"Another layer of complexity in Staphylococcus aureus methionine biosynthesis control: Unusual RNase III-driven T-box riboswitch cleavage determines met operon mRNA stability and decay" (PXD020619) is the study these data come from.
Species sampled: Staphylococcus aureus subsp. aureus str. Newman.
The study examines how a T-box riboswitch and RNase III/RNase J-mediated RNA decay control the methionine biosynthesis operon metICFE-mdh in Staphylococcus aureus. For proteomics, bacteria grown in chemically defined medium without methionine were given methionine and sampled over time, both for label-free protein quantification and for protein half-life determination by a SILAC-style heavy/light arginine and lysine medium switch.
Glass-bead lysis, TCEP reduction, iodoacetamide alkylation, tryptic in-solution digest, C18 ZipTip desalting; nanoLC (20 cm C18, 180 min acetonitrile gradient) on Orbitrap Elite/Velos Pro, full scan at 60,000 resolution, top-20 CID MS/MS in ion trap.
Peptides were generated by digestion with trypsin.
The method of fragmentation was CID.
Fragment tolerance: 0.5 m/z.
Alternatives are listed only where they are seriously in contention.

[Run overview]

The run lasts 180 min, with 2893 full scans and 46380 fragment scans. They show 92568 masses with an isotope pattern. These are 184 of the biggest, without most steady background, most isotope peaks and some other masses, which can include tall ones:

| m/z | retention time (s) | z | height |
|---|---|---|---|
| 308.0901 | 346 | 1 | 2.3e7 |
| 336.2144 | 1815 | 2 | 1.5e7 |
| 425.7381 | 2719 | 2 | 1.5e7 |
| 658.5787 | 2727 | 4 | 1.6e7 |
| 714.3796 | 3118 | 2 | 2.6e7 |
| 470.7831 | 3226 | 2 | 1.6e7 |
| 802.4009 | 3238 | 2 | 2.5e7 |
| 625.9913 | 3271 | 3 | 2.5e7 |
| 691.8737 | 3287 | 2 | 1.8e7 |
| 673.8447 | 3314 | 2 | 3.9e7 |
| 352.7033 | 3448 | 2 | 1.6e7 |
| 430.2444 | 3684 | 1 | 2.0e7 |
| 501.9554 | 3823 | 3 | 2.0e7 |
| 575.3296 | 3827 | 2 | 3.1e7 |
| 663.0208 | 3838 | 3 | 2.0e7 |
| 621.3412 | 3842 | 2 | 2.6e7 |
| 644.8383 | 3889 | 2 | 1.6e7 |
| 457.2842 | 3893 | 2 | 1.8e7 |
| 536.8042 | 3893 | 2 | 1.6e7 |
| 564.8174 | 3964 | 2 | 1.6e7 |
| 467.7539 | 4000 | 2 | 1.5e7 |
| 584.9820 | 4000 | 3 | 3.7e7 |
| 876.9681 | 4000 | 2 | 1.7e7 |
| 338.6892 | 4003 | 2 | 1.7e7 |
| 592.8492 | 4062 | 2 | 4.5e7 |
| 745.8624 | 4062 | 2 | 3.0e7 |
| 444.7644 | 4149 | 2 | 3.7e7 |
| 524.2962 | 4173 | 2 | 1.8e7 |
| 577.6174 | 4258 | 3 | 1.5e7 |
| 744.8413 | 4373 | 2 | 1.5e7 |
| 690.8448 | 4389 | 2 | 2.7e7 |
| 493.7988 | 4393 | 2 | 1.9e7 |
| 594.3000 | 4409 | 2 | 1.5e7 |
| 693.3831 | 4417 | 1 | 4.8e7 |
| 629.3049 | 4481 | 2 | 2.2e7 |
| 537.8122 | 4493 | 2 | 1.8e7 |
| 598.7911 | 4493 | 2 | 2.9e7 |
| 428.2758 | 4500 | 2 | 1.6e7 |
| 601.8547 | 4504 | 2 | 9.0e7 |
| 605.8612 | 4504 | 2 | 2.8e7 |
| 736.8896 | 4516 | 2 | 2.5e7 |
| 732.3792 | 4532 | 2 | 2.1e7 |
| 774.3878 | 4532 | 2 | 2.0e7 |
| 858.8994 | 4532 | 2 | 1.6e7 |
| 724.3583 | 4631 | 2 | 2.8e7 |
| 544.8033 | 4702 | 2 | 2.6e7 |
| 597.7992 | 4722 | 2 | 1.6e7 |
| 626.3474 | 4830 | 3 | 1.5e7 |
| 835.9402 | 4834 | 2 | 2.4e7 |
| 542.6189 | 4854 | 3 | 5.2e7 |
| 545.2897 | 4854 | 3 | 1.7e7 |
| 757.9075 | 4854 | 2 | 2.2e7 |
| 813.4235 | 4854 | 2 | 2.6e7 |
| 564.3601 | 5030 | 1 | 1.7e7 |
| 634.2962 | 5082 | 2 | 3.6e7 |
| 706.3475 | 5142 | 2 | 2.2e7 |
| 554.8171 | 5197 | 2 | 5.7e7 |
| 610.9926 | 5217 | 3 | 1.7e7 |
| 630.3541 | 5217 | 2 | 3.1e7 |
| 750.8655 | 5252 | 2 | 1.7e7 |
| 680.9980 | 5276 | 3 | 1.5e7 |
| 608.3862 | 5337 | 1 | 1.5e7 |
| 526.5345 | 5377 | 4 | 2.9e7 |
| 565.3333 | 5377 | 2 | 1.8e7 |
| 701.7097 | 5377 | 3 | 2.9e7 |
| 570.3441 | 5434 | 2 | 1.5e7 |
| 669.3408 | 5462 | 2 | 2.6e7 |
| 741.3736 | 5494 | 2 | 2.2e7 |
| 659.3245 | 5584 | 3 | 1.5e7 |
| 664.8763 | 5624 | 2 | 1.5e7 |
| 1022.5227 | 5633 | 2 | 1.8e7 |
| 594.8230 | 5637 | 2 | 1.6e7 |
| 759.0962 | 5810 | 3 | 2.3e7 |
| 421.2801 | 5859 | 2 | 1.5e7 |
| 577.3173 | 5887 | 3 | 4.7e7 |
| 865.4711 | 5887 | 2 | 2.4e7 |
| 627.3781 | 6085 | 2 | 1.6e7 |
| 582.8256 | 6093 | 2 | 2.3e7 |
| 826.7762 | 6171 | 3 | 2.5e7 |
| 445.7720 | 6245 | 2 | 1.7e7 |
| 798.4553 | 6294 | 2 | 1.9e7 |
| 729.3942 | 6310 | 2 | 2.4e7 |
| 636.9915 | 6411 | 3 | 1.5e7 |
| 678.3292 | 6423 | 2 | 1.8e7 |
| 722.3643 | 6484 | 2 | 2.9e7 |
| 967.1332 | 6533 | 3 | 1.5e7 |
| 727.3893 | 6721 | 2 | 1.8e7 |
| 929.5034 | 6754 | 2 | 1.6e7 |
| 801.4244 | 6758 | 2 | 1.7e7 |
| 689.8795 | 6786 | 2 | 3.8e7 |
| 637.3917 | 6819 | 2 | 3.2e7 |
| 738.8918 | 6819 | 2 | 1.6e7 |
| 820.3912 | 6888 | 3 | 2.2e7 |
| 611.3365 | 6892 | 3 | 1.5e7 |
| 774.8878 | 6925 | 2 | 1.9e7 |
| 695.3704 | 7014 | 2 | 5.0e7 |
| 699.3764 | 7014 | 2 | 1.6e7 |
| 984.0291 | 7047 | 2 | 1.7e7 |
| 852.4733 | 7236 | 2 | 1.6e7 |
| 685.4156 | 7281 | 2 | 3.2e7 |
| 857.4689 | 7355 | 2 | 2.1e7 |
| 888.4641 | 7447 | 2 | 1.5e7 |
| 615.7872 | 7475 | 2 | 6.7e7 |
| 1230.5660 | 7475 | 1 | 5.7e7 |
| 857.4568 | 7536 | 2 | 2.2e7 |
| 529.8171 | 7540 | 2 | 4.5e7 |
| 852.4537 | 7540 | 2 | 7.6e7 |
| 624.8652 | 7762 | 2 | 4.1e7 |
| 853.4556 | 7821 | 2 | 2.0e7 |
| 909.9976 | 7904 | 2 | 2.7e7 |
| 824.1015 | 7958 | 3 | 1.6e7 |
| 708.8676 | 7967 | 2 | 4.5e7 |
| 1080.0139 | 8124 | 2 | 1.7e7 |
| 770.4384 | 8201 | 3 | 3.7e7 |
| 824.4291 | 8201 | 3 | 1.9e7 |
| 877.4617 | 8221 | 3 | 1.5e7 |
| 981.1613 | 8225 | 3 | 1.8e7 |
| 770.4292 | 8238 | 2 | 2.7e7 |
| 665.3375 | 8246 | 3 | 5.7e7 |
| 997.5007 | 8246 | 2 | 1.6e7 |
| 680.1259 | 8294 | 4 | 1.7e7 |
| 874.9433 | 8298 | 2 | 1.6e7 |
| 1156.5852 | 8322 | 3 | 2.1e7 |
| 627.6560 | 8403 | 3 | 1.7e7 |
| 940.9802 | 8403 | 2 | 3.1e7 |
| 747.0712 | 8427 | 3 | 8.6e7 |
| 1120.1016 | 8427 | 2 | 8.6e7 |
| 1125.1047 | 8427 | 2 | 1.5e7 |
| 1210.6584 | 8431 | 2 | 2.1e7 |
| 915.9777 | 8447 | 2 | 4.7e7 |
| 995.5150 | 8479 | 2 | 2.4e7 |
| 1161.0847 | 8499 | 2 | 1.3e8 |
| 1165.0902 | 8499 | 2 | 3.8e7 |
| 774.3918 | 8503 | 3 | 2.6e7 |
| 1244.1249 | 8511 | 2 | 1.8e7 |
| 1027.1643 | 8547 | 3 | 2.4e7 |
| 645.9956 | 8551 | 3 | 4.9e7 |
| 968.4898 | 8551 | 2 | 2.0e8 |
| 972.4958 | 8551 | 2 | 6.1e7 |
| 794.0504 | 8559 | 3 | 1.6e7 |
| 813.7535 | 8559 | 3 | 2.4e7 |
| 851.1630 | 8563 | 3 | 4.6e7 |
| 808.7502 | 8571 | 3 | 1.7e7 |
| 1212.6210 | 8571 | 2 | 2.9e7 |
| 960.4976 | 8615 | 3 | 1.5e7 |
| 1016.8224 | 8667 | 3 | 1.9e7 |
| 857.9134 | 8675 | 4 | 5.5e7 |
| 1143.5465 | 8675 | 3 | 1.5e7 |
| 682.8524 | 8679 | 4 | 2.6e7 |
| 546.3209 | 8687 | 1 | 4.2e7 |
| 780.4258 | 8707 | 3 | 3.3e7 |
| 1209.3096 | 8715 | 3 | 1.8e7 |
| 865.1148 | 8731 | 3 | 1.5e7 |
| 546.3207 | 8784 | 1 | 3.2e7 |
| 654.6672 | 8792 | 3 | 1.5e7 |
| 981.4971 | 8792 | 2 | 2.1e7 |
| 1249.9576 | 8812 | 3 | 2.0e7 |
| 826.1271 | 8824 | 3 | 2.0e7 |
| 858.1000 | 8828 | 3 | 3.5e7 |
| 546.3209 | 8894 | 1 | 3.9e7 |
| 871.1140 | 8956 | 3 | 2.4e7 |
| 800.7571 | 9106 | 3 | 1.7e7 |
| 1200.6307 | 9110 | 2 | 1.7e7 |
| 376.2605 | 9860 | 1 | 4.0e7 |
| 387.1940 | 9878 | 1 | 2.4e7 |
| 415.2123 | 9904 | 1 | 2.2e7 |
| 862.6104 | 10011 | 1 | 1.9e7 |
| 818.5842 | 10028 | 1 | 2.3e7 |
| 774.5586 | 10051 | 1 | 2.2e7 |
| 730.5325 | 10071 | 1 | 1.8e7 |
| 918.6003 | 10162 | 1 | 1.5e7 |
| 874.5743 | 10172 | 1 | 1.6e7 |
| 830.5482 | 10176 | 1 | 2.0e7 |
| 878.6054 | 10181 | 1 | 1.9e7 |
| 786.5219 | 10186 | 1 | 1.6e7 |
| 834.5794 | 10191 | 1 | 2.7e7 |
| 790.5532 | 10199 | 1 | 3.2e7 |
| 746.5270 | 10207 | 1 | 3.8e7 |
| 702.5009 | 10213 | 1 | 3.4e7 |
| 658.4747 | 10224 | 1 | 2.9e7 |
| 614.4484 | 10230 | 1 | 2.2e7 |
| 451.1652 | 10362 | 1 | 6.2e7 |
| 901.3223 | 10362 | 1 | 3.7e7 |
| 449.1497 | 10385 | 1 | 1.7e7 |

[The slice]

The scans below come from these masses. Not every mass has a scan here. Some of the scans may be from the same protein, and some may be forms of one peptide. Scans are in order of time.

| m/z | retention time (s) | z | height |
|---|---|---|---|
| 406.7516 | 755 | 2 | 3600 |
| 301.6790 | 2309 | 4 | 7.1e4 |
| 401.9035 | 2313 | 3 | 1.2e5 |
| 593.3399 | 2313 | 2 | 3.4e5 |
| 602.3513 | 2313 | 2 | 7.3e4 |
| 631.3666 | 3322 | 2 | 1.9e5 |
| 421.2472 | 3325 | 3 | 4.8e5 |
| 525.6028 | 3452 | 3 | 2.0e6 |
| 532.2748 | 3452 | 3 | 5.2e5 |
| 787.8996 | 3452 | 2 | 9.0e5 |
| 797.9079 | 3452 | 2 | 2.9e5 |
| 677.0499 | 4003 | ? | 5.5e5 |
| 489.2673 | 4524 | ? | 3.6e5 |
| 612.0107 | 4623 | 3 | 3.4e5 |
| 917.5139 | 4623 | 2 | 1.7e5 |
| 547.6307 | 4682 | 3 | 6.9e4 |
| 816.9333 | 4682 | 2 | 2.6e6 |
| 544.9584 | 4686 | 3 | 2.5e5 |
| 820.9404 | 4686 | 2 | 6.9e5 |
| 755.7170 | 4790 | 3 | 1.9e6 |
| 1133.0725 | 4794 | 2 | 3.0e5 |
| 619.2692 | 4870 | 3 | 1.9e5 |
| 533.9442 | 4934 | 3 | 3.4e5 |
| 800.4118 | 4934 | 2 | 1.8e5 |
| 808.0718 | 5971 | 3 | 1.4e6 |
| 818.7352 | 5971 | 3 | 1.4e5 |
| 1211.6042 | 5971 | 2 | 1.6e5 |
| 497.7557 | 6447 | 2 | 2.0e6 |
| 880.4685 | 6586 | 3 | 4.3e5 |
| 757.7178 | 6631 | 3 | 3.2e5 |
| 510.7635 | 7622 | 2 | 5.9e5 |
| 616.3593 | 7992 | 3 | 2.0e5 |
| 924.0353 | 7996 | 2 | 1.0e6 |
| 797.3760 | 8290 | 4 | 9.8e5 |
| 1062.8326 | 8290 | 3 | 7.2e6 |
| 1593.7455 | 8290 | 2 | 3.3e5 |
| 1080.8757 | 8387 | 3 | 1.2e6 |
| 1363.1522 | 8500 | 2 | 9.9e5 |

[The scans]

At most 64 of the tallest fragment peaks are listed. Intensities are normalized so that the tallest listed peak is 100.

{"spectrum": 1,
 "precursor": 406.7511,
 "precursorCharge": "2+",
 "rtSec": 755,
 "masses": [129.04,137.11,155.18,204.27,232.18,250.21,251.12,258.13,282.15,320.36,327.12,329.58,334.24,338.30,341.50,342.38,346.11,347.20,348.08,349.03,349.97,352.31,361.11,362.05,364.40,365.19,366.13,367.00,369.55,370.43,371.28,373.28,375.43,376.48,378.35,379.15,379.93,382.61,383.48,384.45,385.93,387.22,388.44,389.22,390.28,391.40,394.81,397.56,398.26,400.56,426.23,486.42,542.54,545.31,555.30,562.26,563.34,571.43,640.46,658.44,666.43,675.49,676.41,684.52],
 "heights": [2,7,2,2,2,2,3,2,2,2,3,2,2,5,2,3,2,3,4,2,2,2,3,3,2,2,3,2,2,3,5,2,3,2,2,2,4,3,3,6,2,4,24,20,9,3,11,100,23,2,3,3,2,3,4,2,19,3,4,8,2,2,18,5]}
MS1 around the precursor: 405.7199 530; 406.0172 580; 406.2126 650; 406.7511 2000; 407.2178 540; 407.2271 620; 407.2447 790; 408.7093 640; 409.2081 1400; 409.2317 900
Assignment: K[Label:13C(6)15N(2)]IHVGDK[Label:13C(6)15N(2)] 98%
Peak assignments:
* 137.11 = y1-H2O
* 155.18 = y1
* 232.18 = b2-H2O
* 327.12 = y3
* 387.22 = b3
* 397.56 = prec-H2O^2+
* 426.23 = y4
* 486.42 = b4
* 545.31 = y5-H2O
* 563.34 = y5
* 640.46 = b6-H2O
* 676.41 = y6

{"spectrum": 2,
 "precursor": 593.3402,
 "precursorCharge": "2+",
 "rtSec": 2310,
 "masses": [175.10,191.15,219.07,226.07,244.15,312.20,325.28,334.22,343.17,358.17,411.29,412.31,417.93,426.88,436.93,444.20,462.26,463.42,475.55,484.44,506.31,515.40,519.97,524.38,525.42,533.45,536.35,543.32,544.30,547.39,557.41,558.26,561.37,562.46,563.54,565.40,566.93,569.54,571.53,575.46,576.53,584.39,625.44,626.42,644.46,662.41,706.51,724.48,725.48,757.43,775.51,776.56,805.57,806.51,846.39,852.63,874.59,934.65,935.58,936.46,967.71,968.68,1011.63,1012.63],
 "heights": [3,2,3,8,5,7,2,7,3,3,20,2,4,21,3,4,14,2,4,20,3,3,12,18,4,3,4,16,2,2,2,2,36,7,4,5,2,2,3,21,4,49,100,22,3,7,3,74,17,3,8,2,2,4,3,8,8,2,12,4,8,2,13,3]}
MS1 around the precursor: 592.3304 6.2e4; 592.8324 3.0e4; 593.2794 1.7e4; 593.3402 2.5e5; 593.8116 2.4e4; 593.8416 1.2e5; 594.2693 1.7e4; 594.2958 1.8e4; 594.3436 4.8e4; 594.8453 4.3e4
Assignment: FADKVTIVHR 99%
Peak assignments:
* 175.10 = y1
* 191.15 = a2
* 312.20 = y2
* 334.22 = b3
* 411.29 = y3
* 412.31 = y3 iso1
* 426.88 = y7^2+
* 444.20 = b4-H2O
* 462.26 = b4
* 463.42 = b4 iso1
* 484.44 = y8^2+
* 519.97 = y9^2+
* 524.38 = y4
* 525.42 = y4 iso1
* 543.32 = b5-H2O
* 561.37 = b5
* 562.46 = b5 iso1
* 584.39 = prec-H2O^2+
* 625.44 = y5
* 626.42 = y5 iso1
* 644.46 = b6-H2O
* 662.41 = b6
* 706.51 = y6-H2O
* 724.48 = y6
* 725.48 = y6 iso1
* 757.43 = b7-H2O
* 775.51 = b7
* 776.56 = b7 iso1
* 852.63 = y7
* 874.59 = b8
* 967.71 = y8
* 968.68 = y8 iso1
* 1011.63 = b9
* 1012.63 = b9 iso1

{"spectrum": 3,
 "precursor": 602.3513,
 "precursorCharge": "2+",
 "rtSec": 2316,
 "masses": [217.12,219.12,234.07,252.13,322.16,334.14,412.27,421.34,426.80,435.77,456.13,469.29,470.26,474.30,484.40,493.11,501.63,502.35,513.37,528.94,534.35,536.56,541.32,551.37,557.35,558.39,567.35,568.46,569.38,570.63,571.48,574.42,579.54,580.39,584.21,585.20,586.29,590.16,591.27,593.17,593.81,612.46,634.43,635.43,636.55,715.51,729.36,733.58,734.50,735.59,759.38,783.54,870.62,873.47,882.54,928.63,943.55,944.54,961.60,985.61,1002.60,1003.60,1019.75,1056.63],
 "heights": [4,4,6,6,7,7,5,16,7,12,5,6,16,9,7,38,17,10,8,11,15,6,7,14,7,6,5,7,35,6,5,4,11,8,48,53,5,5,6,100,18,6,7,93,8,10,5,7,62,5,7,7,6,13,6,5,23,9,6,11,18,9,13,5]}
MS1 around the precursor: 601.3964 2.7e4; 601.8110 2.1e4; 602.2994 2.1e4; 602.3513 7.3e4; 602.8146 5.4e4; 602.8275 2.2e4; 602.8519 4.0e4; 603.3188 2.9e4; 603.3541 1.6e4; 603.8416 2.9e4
Compared with scan 2, the neutral mass is about 18.02 Da heavier. Shared peaks include scan 2's b3. Moved by the same mass, divided by the ion's charge: that scan's y7 to 870.62, y7^2+ to 435.77, y8 to 985.61, y8^2+ to 493.11, y9^2+ to 528.94.
Assignment: FADK[Label:13C(6)15N(2)]VTIVHR[Label:13C(6)15N(4)] 99%
Peak assignments:
* 219.12 = b2
* 322.16 = y2
* 334.14 = b3
* 421.34 = y3
* 435.77 = y7^2+
* 470.26 = b4
* 493.11 = y8^2+
* 528.94 = y9^2+
* 534.35 = y4
* 541.32 = a5
* 551.37 = b5-H2O
* 569.38 = b5
* 593.17 = prec-H2O^2+
* 635.43 = y5
* 636.55 = y5 iso1
* 734.50 = y6
* 735.59 = y6 iso1
* 783.54 = b7
* 870.62 = y7
* 882.54 = b8
* 985.61 = y8
* 1002.60 = b9-NH3
* 1003.60 = b9-NH3 iso1
* 1019.75 = b9
* 1056.63 = y9

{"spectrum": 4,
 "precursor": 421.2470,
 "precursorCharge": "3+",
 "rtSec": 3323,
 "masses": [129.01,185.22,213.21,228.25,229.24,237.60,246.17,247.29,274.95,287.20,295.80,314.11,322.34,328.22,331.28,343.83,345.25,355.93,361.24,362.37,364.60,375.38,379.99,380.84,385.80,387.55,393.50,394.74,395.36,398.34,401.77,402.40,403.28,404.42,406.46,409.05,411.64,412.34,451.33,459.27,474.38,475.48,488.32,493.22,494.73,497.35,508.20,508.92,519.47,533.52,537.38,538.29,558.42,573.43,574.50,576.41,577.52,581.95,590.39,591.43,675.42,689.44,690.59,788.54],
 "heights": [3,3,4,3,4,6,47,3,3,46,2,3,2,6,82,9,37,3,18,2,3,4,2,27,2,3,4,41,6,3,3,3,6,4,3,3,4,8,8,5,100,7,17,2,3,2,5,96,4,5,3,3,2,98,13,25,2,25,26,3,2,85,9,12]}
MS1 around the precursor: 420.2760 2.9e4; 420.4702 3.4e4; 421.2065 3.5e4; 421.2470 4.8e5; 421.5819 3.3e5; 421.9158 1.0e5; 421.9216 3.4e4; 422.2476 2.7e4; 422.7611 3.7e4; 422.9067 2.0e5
Assignment: VPHGAGGIVLDVK 99%
Peak assignments:
* 228.25 = y2-H2O
* 246.17 = y2
* 287.20 = y5^2+
* 343.83 = y6^2+
* 345.25 = b8^2+
* 361.24 = y3
* 362.37 = y3 iso1
* 394.74 = b9^2+
* 451.33 = b10^2+
* 474.38 = y4
* 475.48 = y4 iso1
* 508.92 = b11^2+
* 519.47 = b6
* 533.52 = y11^2+
* 573.43 = y5
* 574.50 = y5 iso1
* 576.41 = b7
* 577.52 = b7 iso1
* 581.95 = y12^2+
* 689.44 = b8
* 690.59 = b8 iso1
* 788.54 = b9

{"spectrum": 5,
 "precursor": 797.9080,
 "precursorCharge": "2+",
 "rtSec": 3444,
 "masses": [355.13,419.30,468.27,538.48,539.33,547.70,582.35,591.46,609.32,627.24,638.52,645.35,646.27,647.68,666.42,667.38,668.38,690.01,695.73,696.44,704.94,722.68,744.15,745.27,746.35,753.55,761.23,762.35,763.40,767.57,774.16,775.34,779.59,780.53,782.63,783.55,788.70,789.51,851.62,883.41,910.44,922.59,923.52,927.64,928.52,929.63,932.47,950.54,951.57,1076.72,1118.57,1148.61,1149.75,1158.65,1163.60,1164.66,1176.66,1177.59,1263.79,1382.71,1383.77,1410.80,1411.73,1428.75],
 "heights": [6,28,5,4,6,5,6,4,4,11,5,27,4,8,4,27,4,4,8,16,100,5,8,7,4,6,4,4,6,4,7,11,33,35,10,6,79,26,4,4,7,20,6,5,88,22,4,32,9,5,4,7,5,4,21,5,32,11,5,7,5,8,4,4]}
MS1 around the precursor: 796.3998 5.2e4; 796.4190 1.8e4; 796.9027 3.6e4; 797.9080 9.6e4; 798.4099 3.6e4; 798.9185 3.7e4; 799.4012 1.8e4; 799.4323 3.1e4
Assignment: GENISR[Label:13C(6)15N(4)]PSVPESFR[Label:13C(6)15N(4)] 99%
Peak assignments:
* 419.30 = y3
* 591.46 = y10^2+
* 645.35 = y5
* 646.27 = y5 iso1
* 667.38 = b6
* 668.38 = b6 iso1
* 704.94 = y12^2+
* 788.70 = prec-H2O^2+
* 910.44 = y8-H2O
* 922.59 = a9
* 928.52 = y8
* 929.63 = y8 iso1
* 932.47 = b9-H2O
* 950.54 = b9
* 951.57 = b9 iso1
* 1148.61 = a11
* 1158.65 = b11-H2O
* 1163.60 = y10-H2O
* 1176.66 = b11
* 1177.59 = b11 iso1
* 1263.79 = b12
* 1382.71 = a13
* 1410.80 = b13
* 1411.73 = b13 iso1

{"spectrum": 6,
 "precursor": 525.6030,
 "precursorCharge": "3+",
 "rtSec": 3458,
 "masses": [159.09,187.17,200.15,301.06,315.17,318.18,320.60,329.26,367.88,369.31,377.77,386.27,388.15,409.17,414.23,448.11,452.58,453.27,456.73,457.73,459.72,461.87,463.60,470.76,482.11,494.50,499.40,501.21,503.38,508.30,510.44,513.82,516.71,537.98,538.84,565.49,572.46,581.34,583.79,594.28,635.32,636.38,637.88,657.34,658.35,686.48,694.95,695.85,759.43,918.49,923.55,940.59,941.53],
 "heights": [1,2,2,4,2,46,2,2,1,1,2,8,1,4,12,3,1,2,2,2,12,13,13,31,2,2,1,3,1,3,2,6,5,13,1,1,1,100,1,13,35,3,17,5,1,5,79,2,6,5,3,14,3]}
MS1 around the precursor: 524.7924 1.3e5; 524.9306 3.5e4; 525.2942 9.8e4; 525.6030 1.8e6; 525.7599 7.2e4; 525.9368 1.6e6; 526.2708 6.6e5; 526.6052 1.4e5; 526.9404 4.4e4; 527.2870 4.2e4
Assignment: GENISRPSVPESFR 99%
Peak assignments:
* 187.17 = b2
* 301.06 = b3
* 318.18 = y5^2+
* 329.26 = b6^2+
* 386.27 = a4
* 409.17 = y3
* 414.23 = b4
* 459.72 = y8^2+
* 461.87 = b9-H2O^2+
* 463.60 = y12^3+
* 470.76 = b9^2+
* 501.21 = b5
* 510.44 = b10-H2O^2+
* 537.98 = y9^2+
* 581.34 = y10^2+
* 635.32 = y5
* 636.38 = y5 iso1
* 637.88 = y11^2+
* 657.34 = b6
* 658.35 = b6 iso1
* 694.95 = y12^2+
* 759.43 = y13^2+
* 918.49 = y8
* 923.55 = b9-NH3
* 940.59 = b9
* 941.53 = b9 iso1

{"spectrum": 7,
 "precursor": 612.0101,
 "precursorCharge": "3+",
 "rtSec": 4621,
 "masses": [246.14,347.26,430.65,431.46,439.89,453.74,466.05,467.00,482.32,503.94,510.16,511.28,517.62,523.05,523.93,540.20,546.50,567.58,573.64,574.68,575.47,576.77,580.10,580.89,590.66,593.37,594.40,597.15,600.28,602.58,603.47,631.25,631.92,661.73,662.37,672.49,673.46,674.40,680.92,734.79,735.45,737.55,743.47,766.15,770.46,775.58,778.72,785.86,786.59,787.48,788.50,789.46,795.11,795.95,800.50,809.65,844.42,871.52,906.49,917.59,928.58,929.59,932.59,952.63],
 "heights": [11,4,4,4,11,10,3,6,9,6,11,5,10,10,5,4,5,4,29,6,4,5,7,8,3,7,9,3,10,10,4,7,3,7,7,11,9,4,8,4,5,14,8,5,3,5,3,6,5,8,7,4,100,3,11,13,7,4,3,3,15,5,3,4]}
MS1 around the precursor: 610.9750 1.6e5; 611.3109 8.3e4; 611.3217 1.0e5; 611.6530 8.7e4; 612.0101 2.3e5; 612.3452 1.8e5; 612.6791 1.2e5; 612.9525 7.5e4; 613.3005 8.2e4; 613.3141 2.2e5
Against scan 4, the neutral mass is about 572.29 Da heavier. The peaks in common include that scan's y2. Moved by the same mass, divided by the ion's charge: that scan's b9^2+ to 680.92 (b14^2+ here), b10^2+ to 737.55 (b15^2+ here), b11^2+ to 795.11 (b16^2+ here).
Assignment: DTSLRVPHGAGGIVLDVK 99%
Peak assignments:
* 246.14 = y2
* 453.74 = b8^2+
* 482.32 = b9^2+
* 517.62 = b10^2+
* 546.50 = b11^2+
* 672.49 = b6
* 680.92 = b14^2+
* 737.55 = b15^2+
* 743.47 = y7
* 766.15 = y15^2+
* 795.11 = b16^2+
* 800.50 = y8
* 809.65 = y16^2+
* 871.52 = y9
* 906.49 = b8
* 928.58 = y10
* 929.59 = y10 iso1

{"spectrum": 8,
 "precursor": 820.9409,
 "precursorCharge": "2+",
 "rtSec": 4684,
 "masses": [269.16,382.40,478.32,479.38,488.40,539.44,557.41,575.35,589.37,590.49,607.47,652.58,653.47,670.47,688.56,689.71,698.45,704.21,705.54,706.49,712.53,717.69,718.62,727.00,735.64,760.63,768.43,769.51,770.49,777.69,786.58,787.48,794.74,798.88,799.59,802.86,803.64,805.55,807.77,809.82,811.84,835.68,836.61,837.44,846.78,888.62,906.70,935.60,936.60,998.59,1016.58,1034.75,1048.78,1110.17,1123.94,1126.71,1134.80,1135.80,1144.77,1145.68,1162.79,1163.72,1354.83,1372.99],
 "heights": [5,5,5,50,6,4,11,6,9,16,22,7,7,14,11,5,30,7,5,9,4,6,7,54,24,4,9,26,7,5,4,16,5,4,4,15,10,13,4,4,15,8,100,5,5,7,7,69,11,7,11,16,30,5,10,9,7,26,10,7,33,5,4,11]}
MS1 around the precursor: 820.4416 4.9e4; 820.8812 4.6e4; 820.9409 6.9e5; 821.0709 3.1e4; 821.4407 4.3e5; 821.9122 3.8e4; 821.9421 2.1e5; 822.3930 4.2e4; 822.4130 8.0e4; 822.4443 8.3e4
Assignment: STGPYSLVTQQPLGGK[Label:13C(6)15N(2)] 99%
Peak assignments:
* 269.16 = y3
* 382.40 = y4
* 478.32 = a5
* 479.38 = y5
* 488.40 = b5-H2O
* 575.35 = b6-H2O
* 589.37 = y6-H2O
* 590.49 = y6-NH3
* 607.47 = y6
* 688.56 = b7-H2O
* 689.71 = b7-H2O iso1
* 698.45 = y13^2+
* 706.49 = b7
* 717.69 = y7-H2O
* 727.00 = y14^2+
* 735.64 = y7
* 787.48 = b8-H2O
* 805.55 = b8
* 811.84 = prec-H2O^2+
* 836.61 = y8
* 837.44 = y8 iso1
* 888.62 = b9-H2O
* 906.70 = b9
* 935.60 = y9
* 936.60 = y9 iso1
* 1016.58 = b10-H2O
* 1034.75 = b10
* 1048.78 = y10
* 1134.80 = a11
* 1135.80 = y11
* 1144.77 = b11-H2O
* 1162.79 = b11
* 1163.72 = b11 iso1
* 1354.83 = b13-H2O
* 1372.99 = b13

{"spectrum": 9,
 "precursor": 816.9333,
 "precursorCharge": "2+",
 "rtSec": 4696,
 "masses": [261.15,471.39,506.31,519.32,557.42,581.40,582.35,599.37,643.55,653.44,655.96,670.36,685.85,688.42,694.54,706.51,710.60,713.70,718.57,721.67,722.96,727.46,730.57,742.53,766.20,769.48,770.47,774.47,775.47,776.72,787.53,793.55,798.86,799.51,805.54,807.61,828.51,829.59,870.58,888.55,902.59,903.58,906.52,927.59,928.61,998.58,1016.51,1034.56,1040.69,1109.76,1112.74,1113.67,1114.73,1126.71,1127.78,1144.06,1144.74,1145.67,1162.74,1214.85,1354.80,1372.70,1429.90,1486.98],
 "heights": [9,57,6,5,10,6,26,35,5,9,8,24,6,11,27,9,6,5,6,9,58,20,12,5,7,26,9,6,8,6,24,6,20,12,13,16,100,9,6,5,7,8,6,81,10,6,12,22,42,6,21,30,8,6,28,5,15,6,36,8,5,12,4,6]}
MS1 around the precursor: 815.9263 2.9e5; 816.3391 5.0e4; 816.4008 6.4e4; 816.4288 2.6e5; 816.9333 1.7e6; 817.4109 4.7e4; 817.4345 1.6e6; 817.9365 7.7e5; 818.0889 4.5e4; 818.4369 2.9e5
Against scan 8, this peptide measures about 8.02 Da lighter. The peaks in common include that scan's b7, b8, b9, b10, b11 and b13. Shifted by that mass: that scan's y3 to 261.15, y5 to 471.39, y6 to 599.37, y7 to 727.46, y8 to 828.51.
Assignment: STGPYSLVTQQPLGGK 99%
Peak assignments:
* 261.15 = y3
* 471.39 = y5
* 506.31 = b5
* 581.40 = y6-H2O
* 582.35 = y6-NH3
* 599.37 = y6
* 688.42 = b7-H2O
* 694.54 = y13^2+
* 706.51 = b7
* 722.96 = y14^2+
* 727.46 = y7
* 787.53 = b8-H2O
* 805.54 = b8
* 828.51 = y8
* 829.59 = y8 iso1
* 888.55 = b9-H2O
* 906.52 = b9
* 927.59 = y9
* 928.61 = y9 iso1
* 1016.51 = b10-H2O
* 1034.56 = b10
* 1040.69 = y10
* 1109.76 = y11-H2O
* 1127.78 = y11
* 1162.74 = b11
* 1354.80 = b13-H2O
* 1372.70 = b13
* 1429.90 = b14
* 1486.98 = b15

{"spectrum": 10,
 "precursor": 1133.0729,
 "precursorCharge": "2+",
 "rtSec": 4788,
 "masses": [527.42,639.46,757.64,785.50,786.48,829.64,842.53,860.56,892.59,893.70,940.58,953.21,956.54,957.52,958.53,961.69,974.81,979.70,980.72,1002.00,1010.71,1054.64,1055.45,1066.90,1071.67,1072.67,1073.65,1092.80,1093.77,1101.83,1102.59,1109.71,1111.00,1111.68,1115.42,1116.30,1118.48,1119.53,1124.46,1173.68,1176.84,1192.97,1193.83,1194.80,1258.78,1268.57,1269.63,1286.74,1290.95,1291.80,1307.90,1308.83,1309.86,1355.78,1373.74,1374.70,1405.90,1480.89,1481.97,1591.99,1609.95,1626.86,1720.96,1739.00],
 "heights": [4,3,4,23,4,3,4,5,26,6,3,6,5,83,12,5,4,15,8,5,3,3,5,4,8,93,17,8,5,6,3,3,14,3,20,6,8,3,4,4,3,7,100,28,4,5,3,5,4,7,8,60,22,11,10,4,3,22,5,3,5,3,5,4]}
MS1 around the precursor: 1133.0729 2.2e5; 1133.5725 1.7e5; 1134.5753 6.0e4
Assignment: VFNR[Label:13C(6)15N(4)]EEGDDTLSPGVNQLVR[Label:13C(6)15N(4)] 99%
Peak assignments:
* 527.42 = b4
* 757.64 = a6
* 785.50 = b6
* 786.48 = b6 iso1
* 842.53 = b7
* 892.59 = y8
* 893.70 = y8 iso1
* 940.58 = b8-NH3
* 953.21 = y17^2+
* 957.52 = b8
* 958.53 = b8 iso1
* 961.69 = y9-H2O
* 979.70 = y9
* 980.72 = y9 iso1
* 1054.64 = b9-H2O
* 1055.45 = b9-NH3
* 1072.67 = b9
* 1073.65 = b9 iso1
* 1092.80 = y10
* 1093.77 = y10 iso1
* 1173.68 = b10
* 1176.84 = y11-NH3
* 1193.83 = y11
* 1194.80 = y11 iso1
* 1258.78 = a11
* 1286.74 = b11
* 1290.95 = y12-H2O
* 1291.80 = y12-NH3
* 1308.83 = y12
* 1309.86 = y12 iso1
* 1355.78 = b12-H2O
* 1373.74 = b12
* 1374.70 = b12 iso1
* 1405.90 = y13-H2O
* 1480.89 = y14
* 1481.97 = y14 iso1
* 1591.99 = y15-H2O
* 1609.95 = y15
* 1626.86 = b15
* 1720.96 = y16-H2O
* 1739.00 = y16

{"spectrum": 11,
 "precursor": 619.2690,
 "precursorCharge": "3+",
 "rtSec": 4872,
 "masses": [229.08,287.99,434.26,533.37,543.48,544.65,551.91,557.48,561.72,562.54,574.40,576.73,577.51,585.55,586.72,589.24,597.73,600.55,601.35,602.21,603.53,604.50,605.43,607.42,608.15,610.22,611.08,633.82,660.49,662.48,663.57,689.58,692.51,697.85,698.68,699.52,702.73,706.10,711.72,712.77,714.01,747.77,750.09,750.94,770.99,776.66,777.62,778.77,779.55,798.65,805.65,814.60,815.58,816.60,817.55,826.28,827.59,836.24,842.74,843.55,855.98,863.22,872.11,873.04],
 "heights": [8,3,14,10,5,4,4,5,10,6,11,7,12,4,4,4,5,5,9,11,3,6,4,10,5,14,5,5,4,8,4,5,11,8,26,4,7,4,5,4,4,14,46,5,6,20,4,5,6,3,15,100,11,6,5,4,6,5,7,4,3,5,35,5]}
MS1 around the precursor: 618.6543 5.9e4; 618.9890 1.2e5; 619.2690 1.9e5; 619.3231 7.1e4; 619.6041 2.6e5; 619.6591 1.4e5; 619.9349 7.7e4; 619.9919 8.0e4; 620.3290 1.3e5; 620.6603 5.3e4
Assignment: LDEN[Deamidated]GRFMDDEVVC[Carbamidomethyl]R 90%
Peak assignments:
* 229.08 = b2
* 434.26 = y3
* 533.37 = y4
* 662.48 = y5 or b11^2+
* 692.51 = y11^2+
* 750.09 = y12^2+
* 814.60 = y13^2+
* 872.11 = y14^2+

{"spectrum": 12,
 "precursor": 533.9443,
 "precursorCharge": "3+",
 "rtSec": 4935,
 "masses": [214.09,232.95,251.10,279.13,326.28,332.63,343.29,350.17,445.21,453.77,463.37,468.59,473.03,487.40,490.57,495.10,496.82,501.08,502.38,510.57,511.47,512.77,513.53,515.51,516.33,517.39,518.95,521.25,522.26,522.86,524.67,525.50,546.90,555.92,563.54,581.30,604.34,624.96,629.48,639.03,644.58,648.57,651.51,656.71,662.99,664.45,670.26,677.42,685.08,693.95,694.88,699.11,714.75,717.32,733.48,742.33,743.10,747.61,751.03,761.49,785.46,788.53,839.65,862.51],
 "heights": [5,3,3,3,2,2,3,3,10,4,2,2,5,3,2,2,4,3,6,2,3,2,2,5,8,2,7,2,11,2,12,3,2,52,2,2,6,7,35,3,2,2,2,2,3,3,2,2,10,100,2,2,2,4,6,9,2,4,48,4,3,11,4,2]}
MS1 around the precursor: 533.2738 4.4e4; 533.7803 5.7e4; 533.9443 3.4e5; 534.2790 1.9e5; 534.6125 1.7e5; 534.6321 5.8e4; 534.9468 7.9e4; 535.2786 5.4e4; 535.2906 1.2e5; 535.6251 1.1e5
Assignment: VNEFGFIETPYRK 99%
Peak assignments:
* 214.09 = b2
* 343.29 = b3
* 445.21 = y7-NH3^2+ or y7-H2O^2+
* 453.77 = y7^2+
* 555.92 = y9^2+
* 629.48 = y10^2+
* 664.45 = y5
* 685.08 = y11-H2O^2+
* 693.95 = y11^2+
* 742.33 = y12-NH3^2+ or y12-H2O^2+
* 751.03 = y12^2+

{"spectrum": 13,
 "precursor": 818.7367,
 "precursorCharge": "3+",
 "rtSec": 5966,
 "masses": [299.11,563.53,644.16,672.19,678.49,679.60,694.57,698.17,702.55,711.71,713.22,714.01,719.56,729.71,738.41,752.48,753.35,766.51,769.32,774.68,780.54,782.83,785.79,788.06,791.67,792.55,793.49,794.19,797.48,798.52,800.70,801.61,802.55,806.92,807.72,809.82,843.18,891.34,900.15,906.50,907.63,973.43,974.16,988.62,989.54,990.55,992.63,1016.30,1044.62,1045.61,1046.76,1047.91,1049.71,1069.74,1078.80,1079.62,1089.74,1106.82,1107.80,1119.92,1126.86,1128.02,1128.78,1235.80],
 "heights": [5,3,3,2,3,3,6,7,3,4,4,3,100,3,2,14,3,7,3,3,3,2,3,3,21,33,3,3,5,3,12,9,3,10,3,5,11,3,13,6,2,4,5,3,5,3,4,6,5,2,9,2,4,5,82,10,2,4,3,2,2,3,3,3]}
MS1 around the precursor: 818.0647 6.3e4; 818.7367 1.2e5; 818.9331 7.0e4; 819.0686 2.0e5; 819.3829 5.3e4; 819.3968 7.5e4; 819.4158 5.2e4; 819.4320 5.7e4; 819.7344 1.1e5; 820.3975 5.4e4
Assignment: QAVPLM[Oxidation]NPEAPFVGTGM[Oxidation]EHVAAR 90%
Peak assignments:
* 694.57 = y13^2+
* 719.56 = y20^3+
* 752.48 = y21^3+ or b7-H2O
* 843.18 = y16^2+
* 900.15 = y17^2+
* 973.43 = y18^2+
* 1044.62 = y10
* 1045.61 = y10 iso1
* 1078.80 = y20^2+
* 1128.02 = y21^2+

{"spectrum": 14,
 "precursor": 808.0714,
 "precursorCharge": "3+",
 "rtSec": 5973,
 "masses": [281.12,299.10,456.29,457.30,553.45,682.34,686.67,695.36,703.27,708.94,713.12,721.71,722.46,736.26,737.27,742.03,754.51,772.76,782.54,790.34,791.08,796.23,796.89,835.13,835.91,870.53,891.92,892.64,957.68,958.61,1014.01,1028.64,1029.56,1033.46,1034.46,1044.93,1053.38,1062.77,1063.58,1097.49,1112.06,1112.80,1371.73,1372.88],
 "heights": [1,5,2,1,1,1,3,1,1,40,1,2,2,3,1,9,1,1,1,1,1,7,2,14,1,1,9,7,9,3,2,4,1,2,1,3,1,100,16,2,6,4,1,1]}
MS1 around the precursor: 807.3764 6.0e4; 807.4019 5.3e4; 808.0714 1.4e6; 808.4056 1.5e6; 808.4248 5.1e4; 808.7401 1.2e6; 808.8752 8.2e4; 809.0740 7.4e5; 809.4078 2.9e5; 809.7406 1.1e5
Relative to scan 13, this peptide measures about 32.00 Da lighter. Shifted by that mass, divided by the ion's charge: that scan's y18^2+ to 957.68, y20^2+ to 1062.77, y20^3+ to 708.94, y21^2+ to 1112.06.
Assignment: QAVPLMNPEAPFVGTGMEHVAAR 99%
Peak assignments:
* 686.67 = y13^2+
* 708.94 = y20^3+
* 721.71 = y14^2+
* 742.03 = y21^3+
* 835.13 = y16^2+
* 891.92 = y17^2+
* 957.68 = y18^2+
* 1014.01 = y19^2+
* 1028.64 = y10
* 1029.56 = y10 iso1
* 1062.77 = y20^2+
* 1112.06 = y21^2+
* 1371.73 = y13

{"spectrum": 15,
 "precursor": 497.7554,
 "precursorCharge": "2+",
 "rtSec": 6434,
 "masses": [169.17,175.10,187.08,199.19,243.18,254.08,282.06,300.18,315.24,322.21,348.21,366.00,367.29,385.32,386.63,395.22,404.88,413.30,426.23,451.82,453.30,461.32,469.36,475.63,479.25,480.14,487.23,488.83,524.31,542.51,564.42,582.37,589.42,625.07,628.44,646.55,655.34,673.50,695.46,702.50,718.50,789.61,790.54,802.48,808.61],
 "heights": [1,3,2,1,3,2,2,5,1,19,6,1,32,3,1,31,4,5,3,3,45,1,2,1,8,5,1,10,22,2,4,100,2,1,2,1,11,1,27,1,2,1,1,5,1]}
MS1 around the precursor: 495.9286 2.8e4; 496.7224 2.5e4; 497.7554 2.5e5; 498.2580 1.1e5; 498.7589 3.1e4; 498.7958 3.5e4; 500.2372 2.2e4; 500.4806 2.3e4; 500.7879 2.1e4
Assignment: EGLIEMFR 99%
Peak assignments:
* 175.10 = y1
* 187.08 = b2
* 300.18 = b3
* 322.21 = y2
* 348.21 = y5^2+
* 385.32 = a4
* 395.22 = b4-H2O
* 404.88 = y6^2+
* 413.30 = b4
* 453.30 = y3
* 488.83 = prec-H2O^2+
* 524.31 = b5-H2O
* 564.42 = y4-H2O
* 582.37 = y4
* 655.34 = b6-H2O
* 695.46 = y5
* 802.48 = b7-H2O

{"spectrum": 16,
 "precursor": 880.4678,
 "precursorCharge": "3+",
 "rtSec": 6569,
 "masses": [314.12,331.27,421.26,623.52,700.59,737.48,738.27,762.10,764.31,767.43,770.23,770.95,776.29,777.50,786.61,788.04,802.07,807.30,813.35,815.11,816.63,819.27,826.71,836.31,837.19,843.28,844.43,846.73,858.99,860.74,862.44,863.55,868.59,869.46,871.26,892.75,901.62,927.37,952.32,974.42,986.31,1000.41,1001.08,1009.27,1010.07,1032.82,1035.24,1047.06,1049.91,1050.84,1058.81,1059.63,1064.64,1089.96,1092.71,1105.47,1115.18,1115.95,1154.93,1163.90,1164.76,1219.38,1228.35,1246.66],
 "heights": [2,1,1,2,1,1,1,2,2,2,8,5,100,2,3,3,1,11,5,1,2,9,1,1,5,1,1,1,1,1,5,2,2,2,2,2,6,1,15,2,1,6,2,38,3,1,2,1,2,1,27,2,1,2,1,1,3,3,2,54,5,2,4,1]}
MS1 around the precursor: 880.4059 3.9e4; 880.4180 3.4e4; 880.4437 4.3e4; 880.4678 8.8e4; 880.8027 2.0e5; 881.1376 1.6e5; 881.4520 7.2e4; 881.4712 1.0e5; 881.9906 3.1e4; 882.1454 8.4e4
Assignment: LAEPIVNTETGEIVVEEGTVLDRR 90%
Peak assignments:
* 770.23 = y21-H2O^3+
* 776.29 = y21^3+
* 786.61 = y14^2+
* 819.27 = y22^3+
* 901.62 = y16^2+
* 952.32 = y17^2+
* 1009.27 = y18^2+
* 1058.81 = y19^2+
* 1115.18 = y20^2+
* 1163.90 = y21^2+
* 1228.35 = y22^2+

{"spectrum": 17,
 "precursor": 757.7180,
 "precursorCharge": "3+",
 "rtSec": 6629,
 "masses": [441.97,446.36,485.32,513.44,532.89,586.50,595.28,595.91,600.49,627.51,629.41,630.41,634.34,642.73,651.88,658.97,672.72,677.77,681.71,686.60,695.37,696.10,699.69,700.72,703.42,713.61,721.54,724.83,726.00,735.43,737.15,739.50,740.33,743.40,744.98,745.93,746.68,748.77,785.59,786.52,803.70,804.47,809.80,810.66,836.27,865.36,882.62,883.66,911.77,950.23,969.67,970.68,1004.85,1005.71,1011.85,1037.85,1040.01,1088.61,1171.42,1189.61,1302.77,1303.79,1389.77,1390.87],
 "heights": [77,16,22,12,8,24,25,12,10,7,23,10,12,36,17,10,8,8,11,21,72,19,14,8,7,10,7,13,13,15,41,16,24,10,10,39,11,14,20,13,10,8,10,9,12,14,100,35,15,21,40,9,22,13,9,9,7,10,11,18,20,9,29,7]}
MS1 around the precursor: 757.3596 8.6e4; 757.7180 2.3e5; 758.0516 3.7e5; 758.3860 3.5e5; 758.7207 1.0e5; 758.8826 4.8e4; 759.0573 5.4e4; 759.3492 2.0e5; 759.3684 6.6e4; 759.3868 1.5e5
Assignment: no peptide assigned

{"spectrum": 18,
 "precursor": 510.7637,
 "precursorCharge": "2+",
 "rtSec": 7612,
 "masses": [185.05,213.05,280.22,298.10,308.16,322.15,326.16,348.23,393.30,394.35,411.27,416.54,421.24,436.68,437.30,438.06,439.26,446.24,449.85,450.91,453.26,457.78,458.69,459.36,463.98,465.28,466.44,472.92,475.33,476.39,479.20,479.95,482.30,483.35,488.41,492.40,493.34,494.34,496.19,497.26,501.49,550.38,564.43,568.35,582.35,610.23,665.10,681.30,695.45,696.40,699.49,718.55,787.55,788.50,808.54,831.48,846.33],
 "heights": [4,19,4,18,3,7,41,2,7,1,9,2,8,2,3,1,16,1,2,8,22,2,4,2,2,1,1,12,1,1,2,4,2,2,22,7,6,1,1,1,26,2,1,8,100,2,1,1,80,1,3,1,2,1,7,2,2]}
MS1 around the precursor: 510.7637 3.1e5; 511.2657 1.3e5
Relative to scan 15, this peptide measures about 26.02 Da heavier. The peaks in common include that scan's y2, y3, y4, y5 and y5^2+. Shifted by that mass: scan 15's b2 to 213.05, b3 to 326.16, b4 to 439.26.
Assignment: [Delta:H(2)C(2)]-EGLIEMFR 85%
Peak assignments:
* 185.05 = a2
* 213.05 = b2
* 298.10 = a3
* 308.16 = b3-H2O
* 322.15 = y2
* 326.16 = b3
* 348.23 = y5^2+
* 411.27 = a4
* 421.24 = b4-H2O
* 439.26 = b4
* 453.26 = y3
* 568.35 = b5
* 582.35 = y4
* 695.45 = y5
* 696.40 = y5 iso1
* 699.49 = b6
* 808.54 = y6

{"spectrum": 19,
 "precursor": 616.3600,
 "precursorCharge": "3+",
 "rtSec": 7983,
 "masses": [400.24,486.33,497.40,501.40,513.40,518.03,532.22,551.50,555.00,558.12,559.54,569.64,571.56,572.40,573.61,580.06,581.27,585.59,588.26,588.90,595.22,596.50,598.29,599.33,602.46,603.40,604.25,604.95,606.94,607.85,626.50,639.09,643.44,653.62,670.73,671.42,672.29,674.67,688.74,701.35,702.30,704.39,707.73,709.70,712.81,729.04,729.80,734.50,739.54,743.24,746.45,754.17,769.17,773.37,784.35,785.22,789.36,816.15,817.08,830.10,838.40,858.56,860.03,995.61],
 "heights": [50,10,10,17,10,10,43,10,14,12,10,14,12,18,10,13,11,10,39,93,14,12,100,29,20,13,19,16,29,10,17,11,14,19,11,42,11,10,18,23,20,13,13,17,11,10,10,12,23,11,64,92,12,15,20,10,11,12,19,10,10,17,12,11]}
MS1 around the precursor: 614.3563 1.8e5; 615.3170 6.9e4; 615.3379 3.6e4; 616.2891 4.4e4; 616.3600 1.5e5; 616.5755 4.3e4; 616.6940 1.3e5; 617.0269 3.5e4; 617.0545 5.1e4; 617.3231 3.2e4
Assignment: ISEVLELPNLIEIQTK[Label:13C(6)15N(2)] 99%
Peak assignments:
* 497.40 = y4
* 532.22 = y9^2+
* 555.00 = b10^2+
* 588.90 = y10^2+
* 626.50 = y5
* 653.62 = y11^2+
* 671.42 = b6
* 672.29 = b6 iso1
* 739.54 = y6
* 995.61 = b9

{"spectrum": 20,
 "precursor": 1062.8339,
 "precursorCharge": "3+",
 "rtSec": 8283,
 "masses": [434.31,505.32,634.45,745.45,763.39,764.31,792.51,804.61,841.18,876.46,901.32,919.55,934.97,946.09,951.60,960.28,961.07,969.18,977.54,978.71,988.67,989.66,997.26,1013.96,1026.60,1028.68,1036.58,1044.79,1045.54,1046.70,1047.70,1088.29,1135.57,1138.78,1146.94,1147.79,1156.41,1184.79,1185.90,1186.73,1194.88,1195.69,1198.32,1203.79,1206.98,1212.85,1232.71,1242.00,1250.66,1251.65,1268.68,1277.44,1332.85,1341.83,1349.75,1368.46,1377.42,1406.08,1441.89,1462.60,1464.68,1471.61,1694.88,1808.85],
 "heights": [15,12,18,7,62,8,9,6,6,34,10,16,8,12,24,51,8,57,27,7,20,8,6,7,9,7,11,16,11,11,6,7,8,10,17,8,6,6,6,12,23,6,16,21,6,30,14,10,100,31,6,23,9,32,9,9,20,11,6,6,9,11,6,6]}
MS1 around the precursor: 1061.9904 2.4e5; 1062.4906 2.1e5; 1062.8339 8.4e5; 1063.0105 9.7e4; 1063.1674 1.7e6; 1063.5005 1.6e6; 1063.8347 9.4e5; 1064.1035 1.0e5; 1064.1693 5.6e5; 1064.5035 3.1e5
Assignment: NLGIHVASPVFDGANDDDVWSTIEEAGMAR 99%
Peak assignments:
* 434.31 = y4
* 505.32 = y5
* 634.45 = b6 or y6
* 745.45 = y7-H2O
* 763.39 = y7
* 764.31 = y7 iso1
* 792.51 = b8
* 804.61 = b16^2+
* 876.46 = y8
* 919.55 = b18^2+
* 960.28 = b19-H2O^2+ or y18-H2O^2+
* 969.18 = y18^2+ or b19^2+
* 977.54 = y9
* 978.71 = y9 iso1
* 988.67 = b10
* 989.66 = b10 iso1
* 1026.60 = y19^2+
* 1135.57 = b11
* 1156.41 = b22^2+
* 1198.32 = y22^2+
* 1203.79 = b23-H2O^2+
* 1212.85 = b23^2+
* 1242.00 = y23^2+
* 1250.66 = y11
* 1251.65 = y11 iso1
* 1277.44 = b24^2+ or y24^2+
* 1332.85 = b25-H2O^2+
* 1341.83 = b25^2+
* 1349.75 = y12
* 1368.46 = b26-H2O^2+
* 1377.42 = b26^2+
* 1406.08 = b27^2+
* 1464.68 = y13
* 1694.88 = y15
* 1808.85 = y16

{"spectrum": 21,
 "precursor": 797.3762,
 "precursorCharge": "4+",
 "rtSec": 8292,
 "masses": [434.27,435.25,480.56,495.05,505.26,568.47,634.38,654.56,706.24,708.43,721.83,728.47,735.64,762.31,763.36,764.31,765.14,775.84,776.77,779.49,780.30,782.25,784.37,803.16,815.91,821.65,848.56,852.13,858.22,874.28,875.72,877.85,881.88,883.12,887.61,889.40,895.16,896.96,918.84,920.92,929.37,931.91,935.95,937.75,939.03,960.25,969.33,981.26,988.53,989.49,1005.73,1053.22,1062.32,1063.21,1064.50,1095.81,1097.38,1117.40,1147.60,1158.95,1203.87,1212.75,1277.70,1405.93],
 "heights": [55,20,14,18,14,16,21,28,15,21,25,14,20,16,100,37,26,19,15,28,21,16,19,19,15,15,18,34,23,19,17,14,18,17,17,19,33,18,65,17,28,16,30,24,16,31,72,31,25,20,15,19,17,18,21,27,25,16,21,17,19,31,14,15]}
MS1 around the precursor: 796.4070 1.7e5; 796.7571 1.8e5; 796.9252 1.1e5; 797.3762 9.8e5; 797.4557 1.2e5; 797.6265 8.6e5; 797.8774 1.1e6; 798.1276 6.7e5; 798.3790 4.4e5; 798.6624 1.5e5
Same neutral mass as scan 20, in a different charge state and at about the same time. Shared peaks include that scan's b10, b23^2+, b27^2+, y4, y5 and y7.
Assignment: NLGIHVASPVFDGANDDDVWSTIEEAGMAR 90%
Peak assignments:
* 434.27 = y4
* 435.25 = y4 iso1
* 495.05 = b10^2+
* 505.26 = y5
* 568.47 = b11^2+
* 634.38 = y6 or b6
* 654.56 = b13^2+
* 763.36 = y7
* 764.31 = y7 iso1
* 889.40 = b9
* 969.33 = b19^2+ or y18^2+
* 988.53 = b10
* 989.49 = b10 iso1
* 1053.22 = b20-H2O^2+
* 1062.32 = b20^2+
* 1064.50 = y10
* 1212.75 = b23^2+
* 1405.93 = b27^2+

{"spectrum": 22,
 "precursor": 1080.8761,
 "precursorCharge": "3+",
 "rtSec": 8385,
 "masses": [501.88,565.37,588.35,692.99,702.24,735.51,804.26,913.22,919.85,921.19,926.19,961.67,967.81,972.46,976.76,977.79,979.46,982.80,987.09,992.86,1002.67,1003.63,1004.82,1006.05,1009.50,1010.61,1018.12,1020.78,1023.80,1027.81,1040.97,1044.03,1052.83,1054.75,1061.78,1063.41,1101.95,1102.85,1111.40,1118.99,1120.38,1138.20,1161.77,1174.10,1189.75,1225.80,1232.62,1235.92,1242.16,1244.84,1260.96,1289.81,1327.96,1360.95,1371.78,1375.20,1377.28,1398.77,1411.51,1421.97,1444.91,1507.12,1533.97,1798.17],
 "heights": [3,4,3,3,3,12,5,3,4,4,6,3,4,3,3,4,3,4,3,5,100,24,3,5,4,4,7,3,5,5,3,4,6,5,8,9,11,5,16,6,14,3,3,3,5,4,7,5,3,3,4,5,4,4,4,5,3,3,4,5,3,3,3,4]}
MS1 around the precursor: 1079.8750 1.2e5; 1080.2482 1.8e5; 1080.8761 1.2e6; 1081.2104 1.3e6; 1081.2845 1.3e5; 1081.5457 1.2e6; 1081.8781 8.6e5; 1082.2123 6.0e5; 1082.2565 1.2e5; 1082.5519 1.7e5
Assignment: DLGITNDVGYIVTKDDMTTSVPGIFAAGDVR 90%
Peak assignments:
* 501.88 = y10^2+
* 588.35 = y6
* 735.51 = y7
* 926.19 = b17^2+
* 976.76 = b18^2+
* 1002.67 = y10
* 1003.63 = y10 iso1
* 1101.95 = y11
* 1102.85 = y11 iso1
* 1111.40 = b21-H2O^2+
* 1120.38 = b21^2+
* 1161.77 = b11
* 1289.81 = y13
* 1421.97 = y27^2+
* 1507.12 = y29^2+
* 1533.97 = b30^2+

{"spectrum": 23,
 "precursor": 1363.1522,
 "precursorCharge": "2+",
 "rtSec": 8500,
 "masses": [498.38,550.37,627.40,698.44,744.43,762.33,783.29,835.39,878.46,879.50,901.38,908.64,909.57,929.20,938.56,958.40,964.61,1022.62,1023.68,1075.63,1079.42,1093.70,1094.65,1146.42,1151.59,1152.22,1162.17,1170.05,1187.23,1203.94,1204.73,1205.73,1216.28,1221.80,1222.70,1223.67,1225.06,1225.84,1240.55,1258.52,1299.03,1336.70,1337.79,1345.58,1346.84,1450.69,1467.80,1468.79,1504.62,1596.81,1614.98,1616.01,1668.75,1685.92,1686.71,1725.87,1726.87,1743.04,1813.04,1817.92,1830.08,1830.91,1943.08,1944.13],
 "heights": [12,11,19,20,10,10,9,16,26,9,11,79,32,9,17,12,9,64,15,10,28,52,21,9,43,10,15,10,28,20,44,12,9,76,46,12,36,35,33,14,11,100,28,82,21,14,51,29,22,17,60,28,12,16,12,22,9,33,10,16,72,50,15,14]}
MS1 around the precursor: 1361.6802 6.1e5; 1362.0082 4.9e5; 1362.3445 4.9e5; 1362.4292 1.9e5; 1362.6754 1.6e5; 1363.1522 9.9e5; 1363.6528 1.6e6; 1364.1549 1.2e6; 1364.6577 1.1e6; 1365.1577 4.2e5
Assignment: EFFGSSQLSQFMDQANPLAELTHK 99%
Peak assignments:
* 498.38 = y4
* 550.37 = b5-H2O
* 627.40 = y5 or a6
* 698.44 = y6
* 783.29 = b7
* 878.46 = b8-H2O
* 908.64 = y8
* 909.57 = y8 iso1
* 1022.62 = y9
* 1023.68 = y9 iso1
* 1075.63 = y10-H2O
* 1093.70 = y10
* 1151.59 = y21^2+
* 1204.73 = y11-NH3
* 1205.73 = y11-NH3 iso1
* 1221.80 = y11
* 1222.70 = y11 iso1
* 1225.06 = y22^2+
* 1240.55 = b11-H2O
* 1258.52 = b11
* 1299.03 = y23^2+
* 1336.70 = y12
* 1337.79 = y12 iso1
* 1467.80 = y13
* 1468.79 = y13 iso1
* 1504.62 = b13
* 1596.81 = y14-H2O
* 1614.98 = y14
* 1616.01 = y14 iso1
* 1685.92 = b15-H2O
* 1725.87 = y15-NH3
* 1726.87 = y15-NH3 iso1
* 1743.04 = y15
* 1813.04 = y16-NH3
* 1817.92 = b16
* 1830.08 = y16
* 1830.91 = y16 iso1
* 1943.08 = y17
* 1944.13 = y17 iso1

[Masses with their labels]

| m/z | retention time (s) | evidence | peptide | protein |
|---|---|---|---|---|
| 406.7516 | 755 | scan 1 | K[Label:13C(6)15N(2)]IHVGDK[Label:13C(6)15N(2)] | rpoB |
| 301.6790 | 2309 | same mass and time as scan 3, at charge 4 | FADK[Label:13C(6)15N(2)]VTIVHR[Label:13C(6)15N(4)] | trxB |
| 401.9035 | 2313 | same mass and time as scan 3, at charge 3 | FADK[Label:13C(6)15N(2)]VTIVHR[Label:13C(6)15N(4)] | trxB |
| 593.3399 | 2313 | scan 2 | FADKVTIVHR | trxB |
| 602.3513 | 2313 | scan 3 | FADK[Label:13C(6)15N(2)]VTIVHR[Label:13C(6)15N(4)] | trxB |
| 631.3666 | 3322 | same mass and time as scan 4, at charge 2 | VPHGAGGIVLDVK | rpoB |
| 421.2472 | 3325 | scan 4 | VPHGAGGIVLDVK | rpoB |
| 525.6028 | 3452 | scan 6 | GENISRPSVPESFR | rpoB |
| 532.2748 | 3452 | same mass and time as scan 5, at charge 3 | GENISR[Label:13C(6)15N(4)]PSVPESFR[Label:13C(6)15N(4)] | rpoB |
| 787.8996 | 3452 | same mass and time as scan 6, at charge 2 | GENISRPSVPESFR | rpoB |
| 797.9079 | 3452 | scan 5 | GENISR[Label:13C(6)15N(4)]PSVPESFR[Label:13C(6)15N(4)] | rpoB |
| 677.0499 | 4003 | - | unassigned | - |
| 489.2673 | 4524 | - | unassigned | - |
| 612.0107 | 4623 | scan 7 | DTSLRVPHGAGGIVLDVK | rpoB |
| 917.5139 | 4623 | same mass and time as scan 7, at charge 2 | DTSLRVPHGAGGIVLDVK | rpoB |
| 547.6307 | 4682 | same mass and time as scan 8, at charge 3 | STGPYSLVTQQPLGGK[Label:13C(6)15N(2)] | rpoB |
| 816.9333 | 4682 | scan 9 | STGPYSLVTQQPLGGK | rpoB |
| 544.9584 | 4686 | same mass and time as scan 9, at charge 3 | STGPYSLVTQQPLGGK | rpoB |
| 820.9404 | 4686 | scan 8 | STGPYSLVTQQPLGGK[Label:13C(6)15N(2)] | rpoB |
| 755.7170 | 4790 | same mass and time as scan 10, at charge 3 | VFNR[Label:13C(6)15N(4)]EEGDDTLSPGVNQLVR[Label:13C(6)15N(4)] | rpoB |
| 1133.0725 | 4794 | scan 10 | VFNR[Label:13C(6)15N(4)]EEGDDTLSPGVNQLVR[Label:13C(6)15N(4)] | rpoB |
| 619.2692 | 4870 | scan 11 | LDEN[Deamidated]GRFMDDEVVC[Carbamidomethyl]R | rpoB |
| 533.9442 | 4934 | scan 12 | VNEFGFIETPYRK | rpoB |
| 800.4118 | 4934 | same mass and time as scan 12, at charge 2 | VNEFGFIETPYRK | rpoB |
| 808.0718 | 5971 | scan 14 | QAVPLMNPEAPFVGTGMEHVAAR | rpoB |
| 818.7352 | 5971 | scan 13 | QAVPLM[Oxidation]NPEAPFVGTGM[Oxidation]EHVAAR | rpoB |
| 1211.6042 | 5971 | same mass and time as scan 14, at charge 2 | QAVPLMNPEAPFVGTGMEHVAAR | rpoB |
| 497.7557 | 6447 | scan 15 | EGLIEMFR | rpoB |
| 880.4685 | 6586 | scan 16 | LAEPIVNTETGEIVVEEGTVLDRR | rpoB |
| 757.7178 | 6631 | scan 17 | unassigned | - |
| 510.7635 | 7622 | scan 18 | [Delta:H(2)C(2)]-EGLIEMFR | rpoB |
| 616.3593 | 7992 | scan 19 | ISEVLELPNLIEIQTK[Label:13C(6)15N(2)] | rpoB |
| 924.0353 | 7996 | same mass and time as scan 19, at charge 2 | ISEVLELPNLIEIQTK[Label:13C(6)15N(2)] | rpoB |
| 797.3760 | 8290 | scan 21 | NLGIHVASPVFDGANDDDVWSTIEEAGMAR | rpoB |
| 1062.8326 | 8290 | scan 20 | NLGIHVASPVFDGANDDDVWSTIEEAGMAR | rpoB |
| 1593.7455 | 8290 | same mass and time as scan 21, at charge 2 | NLGIHVASPVFDGANDDDVWSTIEEAGMAR | rpoB |
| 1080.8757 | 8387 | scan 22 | DLGITNDVGYIVTKDDMTTSVPGIFAAGDVR | trxB |
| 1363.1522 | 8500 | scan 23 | EFFGSSQLSQFMDQANPLAELTHK | rpoB |

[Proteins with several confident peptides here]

- Scans 1, 4, 5, 6, 7, 8, 9, 10, 11, 12, 13, 14, 15, 16, 18, 19, 20, 21 and 23: 14 peptides of DNA-directed RNA polymerase subunit beta (rpoB, A6QEJ4). These scans cover residues 20-35, 43-50, 290-313, 459-482, 536-548, 580-594, 645-667, 873-910, 918-924, 982-1011, 1052-1067 and 1116-1129 of its 1183 residues.
- Scans 2, 3 and 22: 2 peptides of Thioredoxin reductase (trxB, P66010). These scans cover residues 166-175 and 249-279 of its 311 residues.